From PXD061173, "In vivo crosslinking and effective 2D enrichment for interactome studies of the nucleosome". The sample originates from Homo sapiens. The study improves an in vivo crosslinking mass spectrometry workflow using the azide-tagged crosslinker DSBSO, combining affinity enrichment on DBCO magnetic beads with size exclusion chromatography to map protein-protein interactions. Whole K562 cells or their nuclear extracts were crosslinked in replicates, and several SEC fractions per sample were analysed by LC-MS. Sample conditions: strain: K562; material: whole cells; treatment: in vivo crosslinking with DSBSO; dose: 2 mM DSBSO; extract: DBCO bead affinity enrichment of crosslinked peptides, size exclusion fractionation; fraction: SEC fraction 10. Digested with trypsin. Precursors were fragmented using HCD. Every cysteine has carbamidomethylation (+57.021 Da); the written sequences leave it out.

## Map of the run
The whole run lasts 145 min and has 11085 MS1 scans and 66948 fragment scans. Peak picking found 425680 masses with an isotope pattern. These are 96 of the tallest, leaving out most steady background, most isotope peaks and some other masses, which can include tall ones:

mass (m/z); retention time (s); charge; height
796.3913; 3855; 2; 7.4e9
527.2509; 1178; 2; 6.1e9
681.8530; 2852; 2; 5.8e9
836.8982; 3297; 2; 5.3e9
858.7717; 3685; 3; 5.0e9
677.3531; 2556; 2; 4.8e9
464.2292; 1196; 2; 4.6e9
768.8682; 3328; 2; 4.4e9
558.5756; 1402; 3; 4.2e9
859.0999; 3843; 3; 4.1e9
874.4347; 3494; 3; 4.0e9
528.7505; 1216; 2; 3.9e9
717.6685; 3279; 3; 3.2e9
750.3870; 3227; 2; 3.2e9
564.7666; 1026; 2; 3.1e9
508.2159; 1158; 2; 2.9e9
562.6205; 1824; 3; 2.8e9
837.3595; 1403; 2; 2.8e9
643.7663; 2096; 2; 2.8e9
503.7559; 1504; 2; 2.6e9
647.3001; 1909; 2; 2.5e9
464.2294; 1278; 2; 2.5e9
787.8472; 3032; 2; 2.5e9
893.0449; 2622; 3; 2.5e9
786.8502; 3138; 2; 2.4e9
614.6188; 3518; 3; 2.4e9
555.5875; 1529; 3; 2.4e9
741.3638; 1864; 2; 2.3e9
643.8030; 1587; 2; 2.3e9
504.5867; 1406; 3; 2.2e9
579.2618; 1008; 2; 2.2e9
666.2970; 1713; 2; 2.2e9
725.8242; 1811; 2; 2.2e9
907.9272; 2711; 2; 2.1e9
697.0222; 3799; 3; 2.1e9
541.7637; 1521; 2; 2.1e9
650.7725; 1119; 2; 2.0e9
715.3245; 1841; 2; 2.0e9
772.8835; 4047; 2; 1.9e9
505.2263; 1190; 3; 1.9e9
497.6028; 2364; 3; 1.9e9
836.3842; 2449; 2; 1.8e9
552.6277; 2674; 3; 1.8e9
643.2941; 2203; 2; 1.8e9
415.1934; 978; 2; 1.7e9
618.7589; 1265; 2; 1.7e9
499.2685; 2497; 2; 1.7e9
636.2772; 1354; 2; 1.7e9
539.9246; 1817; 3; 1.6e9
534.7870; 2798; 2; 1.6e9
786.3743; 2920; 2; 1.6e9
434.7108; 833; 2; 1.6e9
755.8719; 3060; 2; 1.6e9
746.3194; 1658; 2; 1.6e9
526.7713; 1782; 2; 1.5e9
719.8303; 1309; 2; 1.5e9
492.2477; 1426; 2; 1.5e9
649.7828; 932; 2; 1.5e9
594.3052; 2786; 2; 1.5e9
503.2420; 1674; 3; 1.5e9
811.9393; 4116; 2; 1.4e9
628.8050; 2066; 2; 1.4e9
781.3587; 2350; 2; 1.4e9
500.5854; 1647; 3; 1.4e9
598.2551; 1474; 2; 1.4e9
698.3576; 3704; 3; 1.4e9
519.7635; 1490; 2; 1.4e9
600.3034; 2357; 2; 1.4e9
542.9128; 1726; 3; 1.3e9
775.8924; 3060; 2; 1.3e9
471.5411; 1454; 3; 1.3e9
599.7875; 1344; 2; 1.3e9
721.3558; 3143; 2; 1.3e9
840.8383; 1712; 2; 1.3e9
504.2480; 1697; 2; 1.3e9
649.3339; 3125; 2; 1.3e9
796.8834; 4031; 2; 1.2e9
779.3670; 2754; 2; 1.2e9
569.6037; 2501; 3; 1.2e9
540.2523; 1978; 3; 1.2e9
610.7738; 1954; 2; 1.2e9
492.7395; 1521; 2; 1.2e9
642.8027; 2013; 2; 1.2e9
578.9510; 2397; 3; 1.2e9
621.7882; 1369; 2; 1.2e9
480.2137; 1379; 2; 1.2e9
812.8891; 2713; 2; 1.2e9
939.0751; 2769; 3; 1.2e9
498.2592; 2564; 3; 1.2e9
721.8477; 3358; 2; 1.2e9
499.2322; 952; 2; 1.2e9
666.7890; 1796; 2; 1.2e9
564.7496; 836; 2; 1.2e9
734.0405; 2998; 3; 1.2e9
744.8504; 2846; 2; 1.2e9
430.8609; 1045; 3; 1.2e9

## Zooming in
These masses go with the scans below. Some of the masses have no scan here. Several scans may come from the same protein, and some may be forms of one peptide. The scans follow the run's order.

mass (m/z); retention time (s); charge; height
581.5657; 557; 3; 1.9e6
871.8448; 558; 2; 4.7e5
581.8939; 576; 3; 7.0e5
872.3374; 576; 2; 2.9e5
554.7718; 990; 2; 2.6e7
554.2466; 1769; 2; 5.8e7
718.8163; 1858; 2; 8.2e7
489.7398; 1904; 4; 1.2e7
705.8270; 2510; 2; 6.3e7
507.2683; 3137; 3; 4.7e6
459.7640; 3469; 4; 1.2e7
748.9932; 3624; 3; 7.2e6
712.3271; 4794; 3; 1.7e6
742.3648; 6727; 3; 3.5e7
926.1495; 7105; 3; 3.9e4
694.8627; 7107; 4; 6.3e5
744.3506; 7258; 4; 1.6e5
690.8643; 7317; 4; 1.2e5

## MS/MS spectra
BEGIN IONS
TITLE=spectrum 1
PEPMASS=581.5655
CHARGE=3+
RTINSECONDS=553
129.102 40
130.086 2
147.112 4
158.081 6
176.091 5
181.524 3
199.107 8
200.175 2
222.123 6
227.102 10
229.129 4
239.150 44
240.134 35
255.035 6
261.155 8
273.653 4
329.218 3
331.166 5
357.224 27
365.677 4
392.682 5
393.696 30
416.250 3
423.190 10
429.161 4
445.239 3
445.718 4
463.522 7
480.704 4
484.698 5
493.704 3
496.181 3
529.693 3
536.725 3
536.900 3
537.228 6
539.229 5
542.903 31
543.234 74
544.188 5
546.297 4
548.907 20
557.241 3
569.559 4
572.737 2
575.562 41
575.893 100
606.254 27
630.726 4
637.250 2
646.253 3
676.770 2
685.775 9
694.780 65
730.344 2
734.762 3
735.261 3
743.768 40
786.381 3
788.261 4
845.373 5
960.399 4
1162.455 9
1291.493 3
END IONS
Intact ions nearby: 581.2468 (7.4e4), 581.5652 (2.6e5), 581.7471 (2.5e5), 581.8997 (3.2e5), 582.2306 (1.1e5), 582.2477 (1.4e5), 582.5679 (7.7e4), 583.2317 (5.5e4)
Putative peptide: QKPESDDDS(ph)DRENK
Match probability: 99%
Lower-ranked matches: nothing close
Peak identities: 129.102 = y1-H2O | 130.086 = y1-NH3 | 147.112 = y1 | 199.107 = internal-PE-CO | 227.102 = internal-PE | 239.150 = b2-H2O | 240.134 = b2-NH3 | 261.155 = y2 | 273.653 = y4++ | 331.166 = y5++ | 365.677 = y6-H3PO4++ | 423.190 = y7-H3PO4++ | 429.161 = internal-PESD | 480.704 = y8-H3PO4++ | 496.181 = y12+++ | 529.693 = y8++ | 544.188 = internal-PESDD | 546.297 = y4 | 548.907 = precursor-H3PO4+++ | 575.562 = precursor-H2O+++ | 575.893 = precursor-NH3+++ | 630.726 = y10++ | 646.253 = y11-H3PO4++ | 694.780 = y12-H3PO4++ | 730.344 = y6-H3PO4 | 734.762 = y12-H2O++ | 735.261 = y12-NH3++ | 743.768 = y12++ | 845.373 = y7-H3PO4 | 960.399 = y8-H3PO4 | 1162.455 = y10-H3PO4 | 1291.493 = y11-H3PO4

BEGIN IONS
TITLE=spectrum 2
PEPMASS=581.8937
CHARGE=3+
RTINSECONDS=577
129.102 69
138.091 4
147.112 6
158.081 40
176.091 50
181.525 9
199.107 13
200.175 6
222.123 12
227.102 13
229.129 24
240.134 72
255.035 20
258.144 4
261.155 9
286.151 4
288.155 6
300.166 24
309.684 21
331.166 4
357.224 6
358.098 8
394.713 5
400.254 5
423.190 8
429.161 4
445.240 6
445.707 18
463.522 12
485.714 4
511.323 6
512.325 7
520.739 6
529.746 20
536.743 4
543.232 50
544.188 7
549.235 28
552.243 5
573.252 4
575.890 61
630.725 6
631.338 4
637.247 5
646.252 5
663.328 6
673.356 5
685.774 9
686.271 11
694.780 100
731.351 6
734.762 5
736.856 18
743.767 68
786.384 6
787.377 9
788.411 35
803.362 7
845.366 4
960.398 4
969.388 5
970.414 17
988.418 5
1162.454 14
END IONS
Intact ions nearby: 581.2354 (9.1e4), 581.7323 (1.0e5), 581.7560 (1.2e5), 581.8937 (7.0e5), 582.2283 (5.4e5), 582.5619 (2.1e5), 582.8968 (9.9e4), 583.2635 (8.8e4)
Relative to scan 1, this peptide measures about 0.98 Da heavier. Recurring here: that scan's y1, y2, y5++, y10++ and y12++.
Putative peptide: Q(deam)KPESDDDS(ph)DRENK
Match probability: 90%
Lower-ranked matches: nothing close
Peak identities: 129.102 = y1-H2O | 147.112 = y1 | 240.134 = b2-H2O | 258.144 = b2 | 261.155 = y2 | 331.166 = y5++ | 423.190 = y7-H3PO4++ | 429.161 = internal-PESD | 544.188 = internal-PESDD | 549.235 = precursor-H3PO4+++ | 575.890 = precursor-H2O+++ | 630.725 = y10++ | 646.252 = y11-H3PO4++ | 694.780 = y12-H3PO4++ | 734.762 = y12-H2O++ | 743.767 = y12++ | 845.366 = y7-H3PO4 | 960.398 = y8-H3PO4 | 1162.454 = y10-H3PO4

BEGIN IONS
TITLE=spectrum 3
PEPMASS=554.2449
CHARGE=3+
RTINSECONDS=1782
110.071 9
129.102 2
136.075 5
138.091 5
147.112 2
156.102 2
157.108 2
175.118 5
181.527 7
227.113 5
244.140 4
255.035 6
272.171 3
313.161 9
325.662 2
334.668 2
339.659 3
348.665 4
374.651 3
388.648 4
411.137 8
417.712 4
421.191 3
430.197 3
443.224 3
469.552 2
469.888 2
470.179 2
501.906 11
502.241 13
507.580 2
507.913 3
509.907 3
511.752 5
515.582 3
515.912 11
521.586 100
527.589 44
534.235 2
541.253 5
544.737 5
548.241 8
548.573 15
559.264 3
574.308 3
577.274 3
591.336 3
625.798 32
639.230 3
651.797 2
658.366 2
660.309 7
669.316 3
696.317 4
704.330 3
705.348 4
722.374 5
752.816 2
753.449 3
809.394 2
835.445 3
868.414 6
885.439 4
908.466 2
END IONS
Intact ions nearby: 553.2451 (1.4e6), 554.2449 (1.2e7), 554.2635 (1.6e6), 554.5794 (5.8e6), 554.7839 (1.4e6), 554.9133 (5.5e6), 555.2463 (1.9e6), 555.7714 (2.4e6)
Putative peptide: SRS(ph)PMHYMYRPR
Match probability: 99%
Lower-ranked matches: nothing close
Peak identities: 110.071 = H immonium | 136.075 = Y immonium | 157.108 = y1-H2O | 175.118 = y1 | 227.113 = b2-NH3 | 244.140 = b2 | 272.171 = y2 | 313.161 = b3-H3PO4 | 339.659 = b6-H3PO4++ | 388.648 = b6++ | 411.137 = b3 | 421.191 = b7-H3PO4++ | 443.224 = y6++ | 470.179 = b7++ | 511.752 = y7++ | 521.586 = precursor-H3PO4+++ | 541.253 = b5-H3PO4 | 548.241 = precursor-H2O+++ | 548.573 = precursor-NH3+++ | 574.308 = y4-NH3 | 577.274 = y8++ | 591.336 = y4 | 625.798 = y9++ | 639.230 = b5 | 660.309 = y10-H3PO4++ | 705.348 = y5-NH3 | 722.374 = y5 | 868.414 = y6-NH3 | 885.439 = y6

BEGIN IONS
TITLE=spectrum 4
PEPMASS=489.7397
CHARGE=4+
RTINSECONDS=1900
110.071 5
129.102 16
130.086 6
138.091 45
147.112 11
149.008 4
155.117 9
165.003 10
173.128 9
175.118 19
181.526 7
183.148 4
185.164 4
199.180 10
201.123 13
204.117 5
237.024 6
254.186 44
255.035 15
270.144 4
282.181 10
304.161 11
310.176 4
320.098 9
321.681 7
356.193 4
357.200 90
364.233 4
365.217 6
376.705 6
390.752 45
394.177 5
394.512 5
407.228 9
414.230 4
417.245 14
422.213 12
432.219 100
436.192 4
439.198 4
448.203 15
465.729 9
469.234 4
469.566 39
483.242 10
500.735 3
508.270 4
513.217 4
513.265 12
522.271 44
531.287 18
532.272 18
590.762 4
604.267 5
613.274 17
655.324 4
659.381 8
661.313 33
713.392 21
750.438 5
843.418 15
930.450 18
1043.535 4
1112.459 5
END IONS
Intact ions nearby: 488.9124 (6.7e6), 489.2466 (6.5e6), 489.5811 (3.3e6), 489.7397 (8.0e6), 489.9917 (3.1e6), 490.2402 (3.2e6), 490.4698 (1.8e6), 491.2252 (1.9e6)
Putative peptide: unknown

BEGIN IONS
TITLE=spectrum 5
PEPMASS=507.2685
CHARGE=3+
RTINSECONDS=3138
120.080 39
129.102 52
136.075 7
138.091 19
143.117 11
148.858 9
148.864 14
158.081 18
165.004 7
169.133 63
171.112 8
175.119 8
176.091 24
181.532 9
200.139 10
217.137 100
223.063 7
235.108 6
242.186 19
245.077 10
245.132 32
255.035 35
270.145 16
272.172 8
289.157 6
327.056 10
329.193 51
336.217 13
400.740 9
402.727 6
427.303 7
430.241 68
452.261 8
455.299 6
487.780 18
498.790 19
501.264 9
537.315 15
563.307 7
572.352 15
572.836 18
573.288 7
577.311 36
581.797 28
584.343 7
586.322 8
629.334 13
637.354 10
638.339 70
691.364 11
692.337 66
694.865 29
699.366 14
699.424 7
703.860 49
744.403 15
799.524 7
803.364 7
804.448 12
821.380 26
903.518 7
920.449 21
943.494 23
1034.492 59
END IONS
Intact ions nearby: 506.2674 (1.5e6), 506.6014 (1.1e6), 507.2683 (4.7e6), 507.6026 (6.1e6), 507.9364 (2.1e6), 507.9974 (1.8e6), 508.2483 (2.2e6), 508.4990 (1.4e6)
Putative peptide: IMLKNVEDFTGPR
Match probability: 99%
Lower-ranked matches: nothing close
Peak identities: 120.080 = F immonium | 175.119 = y1 | 217.137 = a2 | 242.186 = internal-LK | 245.077 = internal-ED | 245.132 = b2 | 272.172 = y2 | 289.157 = y5++ | 329.193 = y3 | 430.241 = y4 | 455.299 = internal-LKNV | 501.264 = precursor-H2O+++ | 573.288 = y10-NH3++ | 577.311 = y5 | 581.797 = y10++ | 629.334 = y11-H2O++ | 638.339 = y11++ | 692.337 = y6 | 699.424 = b6 | 703.860 = y12++ | 803.364 = y7-H2O | 821.380 = y7 | 920.449 = y8 | 943.494 = b8 | 1034.492 = y9

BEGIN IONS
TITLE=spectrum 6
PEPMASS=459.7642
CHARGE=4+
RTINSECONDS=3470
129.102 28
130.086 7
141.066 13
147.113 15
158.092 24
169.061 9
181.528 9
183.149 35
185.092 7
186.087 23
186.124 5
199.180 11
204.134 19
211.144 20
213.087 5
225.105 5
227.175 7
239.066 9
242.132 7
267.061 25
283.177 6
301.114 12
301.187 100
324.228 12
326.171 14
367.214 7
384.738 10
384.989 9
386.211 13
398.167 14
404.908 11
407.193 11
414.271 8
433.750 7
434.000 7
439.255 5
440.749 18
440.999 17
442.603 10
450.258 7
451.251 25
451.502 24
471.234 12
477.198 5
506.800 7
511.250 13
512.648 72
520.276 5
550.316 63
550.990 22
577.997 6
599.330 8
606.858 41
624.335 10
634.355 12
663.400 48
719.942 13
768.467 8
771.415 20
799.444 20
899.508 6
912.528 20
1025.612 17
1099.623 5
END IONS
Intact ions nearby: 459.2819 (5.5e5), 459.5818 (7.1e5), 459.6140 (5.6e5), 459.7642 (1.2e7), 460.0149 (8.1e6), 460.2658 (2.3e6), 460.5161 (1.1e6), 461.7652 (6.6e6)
Putative peptide: NADPILISLKHGYIPGK
Match probability: 99%
Lower-ranked matches: nothing close
Peak identities: 129.102 = y1-H2O | 130.086 = y1-NH3 | 147.113 = y1 | 158.092 = a2 | 169.061 = b2-NH3 | 183.149 = internal-PI-CO | 185.092 = internal-DP-CO | 186.087 = b2 | 186.124 = y2-H2O | 199.180 = internal-IL-CO | 204.134 = y2 | 211.144 = internal-PI | 213.087 = internal-DP | 227.175 = internal-IL | 283.177 = y3-H2O | 301.114 = b3 | 301.187 = y3 | 324.228 = internal-PIL | 326.171 = internal-DPI | 367.214 = y10+++ | 384.738 = y14++++ | 384.989 = y14++++ isotope | 386.211 = y7++ | 398.167 = b4 | 404.908 = y11+++ | 414.271 = y4 | 439.255 = internal-DPIL | 442.603 = y12+++ | 450.258 = y8++ | 471.234 = internal-HGYI | 506.800 = y9++ | 511.250 = b5 | 512.648 = y14+++ | 550.316 = y10++ | 550.990 = y15+++ | 606.858 = y11++ | 624.335 = b6 | 634.355 = y6 | 663.400 = y12++ | 719.942 = y13++ | 768.467 = y14++ | 771.415 = y7 | 899.508 = y8 | 1099.623 = y10

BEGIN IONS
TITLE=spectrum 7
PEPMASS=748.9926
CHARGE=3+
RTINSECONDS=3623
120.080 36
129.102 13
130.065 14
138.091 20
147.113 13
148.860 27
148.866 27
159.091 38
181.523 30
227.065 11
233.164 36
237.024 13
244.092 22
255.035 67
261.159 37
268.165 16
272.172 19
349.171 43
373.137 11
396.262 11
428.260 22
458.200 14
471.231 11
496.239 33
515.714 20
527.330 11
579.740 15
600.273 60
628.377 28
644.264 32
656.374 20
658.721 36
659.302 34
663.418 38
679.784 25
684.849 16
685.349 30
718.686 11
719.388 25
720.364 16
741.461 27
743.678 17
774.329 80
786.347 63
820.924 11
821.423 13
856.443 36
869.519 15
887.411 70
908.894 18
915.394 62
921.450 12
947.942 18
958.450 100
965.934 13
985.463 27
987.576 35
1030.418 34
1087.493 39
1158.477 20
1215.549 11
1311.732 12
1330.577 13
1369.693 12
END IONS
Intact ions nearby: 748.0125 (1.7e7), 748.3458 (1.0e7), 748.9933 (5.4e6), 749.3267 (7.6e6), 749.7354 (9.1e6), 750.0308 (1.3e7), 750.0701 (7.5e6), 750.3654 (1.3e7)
Putative peptide: GRAEGEWEDQEALDYFSDK
Match probability: 99%
Lower-ranked matches: nothing close
Peak identities: 120.080 = F immonium | 129.102 = y1-H2O | 147.113 = y1 | 159.091 = W immonium | 244.092 = internal-DQ | 349.171 = y3 | 373.137 = internal-EDQ | 458.200 = b8++ | 471.231 = b5 | 496.239 = y4 | 515.714 = b9++ | 579.740 = b10++ | 600.273 = b6 | 644.264 = b11++ | 659.302 = y5 | 679.784 = b12++ | 774.329 = y6 | 786.347 = b7 | 887.411 = y7 | 915.394 = b8 | 958.450 = y8 | 1030.418 = b9 | 1087.493 = y9 | 1158.477 = b10 | 1215.549 = y10 | 1330.577 = y11

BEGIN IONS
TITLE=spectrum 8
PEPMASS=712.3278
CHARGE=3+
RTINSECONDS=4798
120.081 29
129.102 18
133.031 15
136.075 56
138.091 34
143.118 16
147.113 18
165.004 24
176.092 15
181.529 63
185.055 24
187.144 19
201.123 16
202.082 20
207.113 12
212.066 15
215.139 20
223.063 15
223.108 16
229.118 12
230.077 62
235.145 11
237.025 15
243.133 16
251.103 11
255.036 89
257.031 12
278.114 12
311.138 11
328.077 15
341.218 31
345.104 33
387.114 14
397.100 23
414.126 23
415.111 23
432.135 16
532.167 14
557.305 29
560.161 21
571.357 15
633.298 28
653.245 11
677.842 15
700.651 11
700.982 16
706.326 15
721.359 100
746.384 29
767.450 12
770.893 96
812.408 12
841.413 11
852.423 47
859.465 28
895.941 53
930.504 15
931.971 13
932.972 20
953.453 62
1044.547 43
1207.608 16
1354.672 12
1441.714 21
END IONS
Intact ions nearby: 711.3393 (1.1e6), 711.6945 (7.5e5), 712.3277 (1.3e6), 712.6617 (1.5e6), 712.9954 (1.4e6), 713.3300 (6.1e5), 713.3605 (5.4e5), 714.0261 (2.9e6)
Putative peptide: DNDSYVSFYNALLHEGYK
Match probability: 99%
Lower-ranked matches: nothing close
Peak identities: 120.081 = F immonium | 129.102 = y1-H2O | 136.075 = Y immonium | 147.113 = y1 | 202.082 = a2 | 212.066 = b2-H2O | 223.108 = internal-SY-CO | 230.077 = b2 | 251.103 = internal-SY | 278.114 = internal-YN | 311.138 = internal-FY | 328.077 = b3-NH3 | 345.104 = b3 | 414.126 = b4-H2O | 415.111 = b4-NH3 | 432.135 = b4 | 633.298 = y5 | 677.842 = y11++ | 706.326 = precursor-H2O+++ | 721.359 = y12++ | 746.384 = y6 | 770.893 = y13++ | 852.423 = y14++ | 859.465 = y7 | 895.941 = y15++ | 930.504 = y8 | 953.453 = y16++ | 1044.547 = y9 | 1207.608 = y10 | 1354.672 = y11 | 1441.714 = y12

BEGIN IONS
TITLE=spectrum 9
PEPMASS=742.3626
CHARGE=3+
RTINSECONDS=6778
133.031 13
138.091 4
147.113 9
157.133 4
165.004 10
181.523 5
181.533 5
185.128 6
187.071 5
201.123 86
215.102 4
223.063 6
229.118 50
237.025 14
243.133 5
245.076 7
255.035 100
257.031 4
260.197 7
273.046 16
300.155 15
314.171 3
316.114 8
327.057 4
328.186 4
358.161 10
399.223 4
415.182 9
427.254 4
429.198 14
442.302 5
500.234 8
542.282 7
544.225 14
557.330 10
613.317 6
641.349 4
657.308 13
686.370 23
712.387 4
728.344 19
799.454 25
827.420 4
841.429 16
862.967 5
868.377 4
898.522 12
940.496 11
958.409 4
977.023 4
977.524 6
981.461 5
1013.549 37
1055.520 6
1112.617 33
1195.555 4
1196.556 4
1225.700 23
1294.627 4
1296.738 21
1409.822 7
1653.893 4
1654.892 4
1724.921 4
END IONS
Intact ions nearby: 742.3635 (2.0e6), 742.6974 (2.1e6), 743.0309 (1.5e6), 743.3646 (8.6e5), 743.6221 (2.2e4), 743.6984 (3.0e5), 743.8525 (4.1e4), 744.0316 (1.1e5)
Putative peptide: ALEDVVQRSGHGT(ph)EFNKQK as its M+2 isotope
Match probability: 15%
Lower-ranked matches: ALEDVVQRS(ph)GHGTEFNKQK as its M+2 isotope (10%)
Positional isomers that this scan does not fully resolve.
Peak identities (top candidate): 138.091 = y2++ | 147.113 = y1 | 157.133 = a2 | 185.128 = b2 | 314.171 = b3 | 429.198 = b4

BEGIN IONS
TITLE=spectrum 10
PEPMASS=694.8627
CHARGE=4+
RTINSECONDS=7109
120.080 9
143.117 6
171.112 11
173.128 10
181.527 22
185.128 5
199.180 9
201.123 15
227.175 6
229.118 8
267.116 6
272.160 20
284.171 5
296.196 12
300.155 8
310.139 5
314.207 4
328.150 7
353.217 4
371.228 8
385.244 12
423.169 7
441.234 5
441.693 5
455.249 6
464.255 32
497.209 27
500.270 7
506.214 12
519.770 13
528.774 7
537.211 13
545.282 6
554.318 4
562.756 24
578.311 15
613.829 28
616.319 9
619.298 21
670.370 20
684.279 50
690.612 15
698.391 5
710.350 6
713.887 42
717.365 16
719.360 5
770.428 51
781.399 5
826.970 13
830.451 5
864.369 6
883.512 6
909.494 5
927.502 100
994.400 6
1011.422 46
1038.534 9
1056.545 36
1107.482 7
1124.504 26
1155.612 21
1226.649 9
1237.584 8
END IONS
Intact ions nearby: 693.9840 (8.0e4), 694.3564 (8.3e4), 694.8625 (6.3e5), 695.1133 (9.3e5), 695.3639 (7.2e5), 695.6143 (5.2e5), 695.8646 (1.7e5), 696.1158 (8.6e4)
Putative peptide: M(ox)FQNFPTELLLSLAVEPLTANFHK
Match probability: 99%
Lower-ranked matches: nothing close
Peak identities: 120.080 = F immonium | 143.117 = internal-AV-CO | 171.112 = internal-AV | 173.128 = internal-LS-CO | 185.128 = internal-LA | 199.180 = internal-LL-CO | 201.123 = internal-LS | 227.175 = internal-LL | 229.118 = internal-VE | 267.116 = a2 | 272.160 = internal-SLA | 284.171 = y2 | 296.196 = internal-LLS-H2O | 300.155 = internal-AVE | 310.139 = internal-PTE-H2O | 314.207 = internal-LLS | 328.150 = internal-PTE | 371.228 = internal-SLAV | 385.244 = internal-LSLA | 423.169 = b3 | 441.234 = internal-PTEL | 455.249 = y8-H2O++ | 464.255 = y8++ | 519.770 = y9-H2O++ | 528.774 = y9++ | 537.211 = b4 | 545.282 = y4 | 554.318 = internal-PTELL | 578.311 = y10++ | 613.829 = y11++ | 616.319 = y5 | 670.370 = y12++ | 684.279 = b5 | 690.612 = precursor-NH3++++ | 698.391 = y19+++ | 713.887 = y13++ | 717.365 = y6 | 770.428 = y14++ | 826.970 = y15++ | 830.451 = y7 | 864.369 = b7-H2O | 883.512 = y16++ | 909.494 = y8-H2O | 927.502 = y8 | 994.400 = b8-NH3 | 1011.422 = b8 | 1038.534 = y9-H2O | 1056.545 = y9 | 1107.482 = b9-NH3 | 1124.504 = b9 | 1155.612 = y10 | 1226.649 = y11 | 1237.584 = b10

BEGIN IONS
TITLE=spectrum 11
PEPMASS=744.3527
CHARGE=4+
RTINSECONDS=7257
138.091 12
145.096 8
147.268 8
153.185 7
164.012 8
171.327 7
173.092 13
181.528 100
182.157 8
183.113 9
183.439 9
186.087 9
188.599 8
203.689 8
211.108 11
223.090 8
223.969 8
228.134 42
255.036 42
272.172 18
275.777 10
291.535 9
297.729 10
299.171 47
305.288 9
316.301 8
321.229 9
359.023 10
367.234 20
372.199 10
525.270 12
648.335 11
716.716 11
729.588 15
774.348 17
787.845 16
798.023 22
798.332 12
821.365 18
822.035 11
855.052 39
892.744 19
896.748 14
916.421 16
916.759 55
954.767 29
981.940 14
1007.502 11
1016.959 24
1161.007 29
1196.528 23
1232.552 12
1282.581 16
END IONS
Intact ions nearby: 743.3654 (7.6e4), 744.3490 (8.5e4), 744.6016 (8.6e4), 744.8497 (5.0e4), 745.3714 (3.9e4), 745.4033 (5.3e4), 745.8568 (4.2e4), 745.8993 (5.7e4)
Putative peptide: no reliable match

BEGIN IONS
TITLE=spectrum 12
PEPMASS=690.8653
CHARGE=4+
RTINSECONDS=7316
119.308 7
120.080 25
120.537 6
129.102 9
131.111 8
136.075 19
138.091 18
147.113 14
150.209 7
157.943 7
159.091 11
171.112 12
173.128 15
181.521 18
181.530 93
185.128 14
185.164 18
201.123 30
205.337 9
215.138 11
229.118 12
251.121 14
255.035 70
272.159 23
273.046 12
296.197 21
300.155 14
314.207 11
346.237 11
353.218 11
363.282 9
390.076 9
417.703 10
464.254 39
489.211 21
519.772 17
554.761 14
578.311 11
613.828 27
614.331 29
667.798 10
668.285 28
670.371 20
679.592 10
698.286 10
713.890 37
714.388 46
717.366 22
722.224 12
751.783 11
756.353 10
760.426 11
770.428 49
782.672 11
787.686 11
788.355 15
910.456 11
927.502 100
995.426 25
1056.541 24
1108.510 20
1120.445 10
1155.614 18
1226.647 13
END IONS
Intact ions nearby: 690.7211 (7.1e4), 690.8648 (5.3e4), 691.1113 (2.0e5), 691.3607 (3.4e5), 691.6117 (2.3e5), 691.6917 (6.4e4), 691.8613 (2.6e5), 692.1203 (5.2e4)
Relative to scan 10, this peptide measures about 15.99 Da lighter. Shared peaks include scan 10's y9, y10, y10++, y11, y11++, y12++, y13++ and y14++. Moved by the same mass: that scan's b5 to 668.285, b8 to 995.426, b9 to 1108.510.
Putative peptide: MFQNFPTELLLSLAVEPLTANFHK
Match probability: 99%
Lower-ranked matches: nothing close
Peak identities: 120.080 = F immonium | 129.102 = y1-H2O | 147.113 = y1 | 171.112 = internal-AV | 173.128 = internal-LS-CO | 185.128 = internal-LA | 201.123 = internal-LS | 215.138 = internal-LT | 229.118 = internal-VE | 251.121 = a2 | 272.159 = internal-SLA | 296.197 = internal-LLS-H2O | 300.155 = internal-AVE | 314.207 = internal-LLS | 464.254 = y8++ | 519.772 = y9-H2O++ | 578.311 = y10++ | 613.828 = y11++ | 614.331 = y11++ isotope | 668.285 = b5 | 670.371 = y12++ | 713.890 = y13++ | 714.388 = y13++ isotope | 717.366 = y6 | 770.428 = y14++ | 927.502 = y8 | 995.426 = b8 | 1056.541 = y9 | 1108.510 = b9 | 1155.614 = y10 | 1226.647 = y11

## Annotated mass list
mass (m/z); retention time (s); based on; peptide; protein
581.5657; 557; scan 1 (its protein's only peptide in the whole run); QKPESDDDS(ph)DRENK; IWS1 (rests on one peptide)
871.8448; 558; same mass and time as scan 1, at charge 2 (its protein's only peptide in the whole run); QKPESDDDS(ph)DRENK; IWS1 (rests on one peptide)
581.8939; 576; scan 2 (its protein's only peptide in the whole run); Q(deam)KPESDDDS(ph)DRENK; IWS1 (rests on one peptide)
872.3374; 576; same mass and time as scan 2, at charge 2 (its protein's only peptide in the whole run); Q(deam)KPESDDDS(ph)DRENK; IWS1 (rests on one peptide)
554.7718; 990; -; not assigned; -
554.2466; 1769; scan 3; SRS(ph)PMHYMYRPR; ZNF638
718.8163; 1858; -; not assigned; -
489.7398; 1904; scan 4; not assigned; -
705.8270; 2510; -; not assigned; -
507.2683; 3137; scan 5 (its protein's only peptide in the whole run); IMLKNVEDFTGPR; SPCS3 (rests on one peptide)
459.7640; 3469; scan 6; NADPILISLKHGYIPGK; CORO1C
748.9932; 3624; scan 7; GRAEGEWEDQEALDYFSDK; BCLAF1
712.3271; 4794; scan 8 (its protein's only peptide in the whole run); DNDSYVSFYNALLHEGYK; APAF1 (rests on one peptide)
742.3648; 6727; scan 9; ALEDVVQRSGHGT(ph)EFNKQK as its M+2 isotope (only a guess); ZNF638, if the peptide is right
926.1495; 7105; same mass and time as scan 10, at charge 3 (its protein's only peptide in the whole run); M(ox)FQNFPTELLLSLAVEPLTANFHK; GGH (rests on one peptide)
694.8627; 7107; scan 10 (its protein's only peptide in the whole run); M(ox)FQNFPTELLLSLAVEPLTANFHK; GGH (rests on one peptide)
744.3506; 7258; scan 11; not assigned; -
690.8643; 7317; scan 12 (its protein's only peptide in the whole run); MFQNFPTELLLSLAVEPLTANFHK; GGH (rests on one peptide)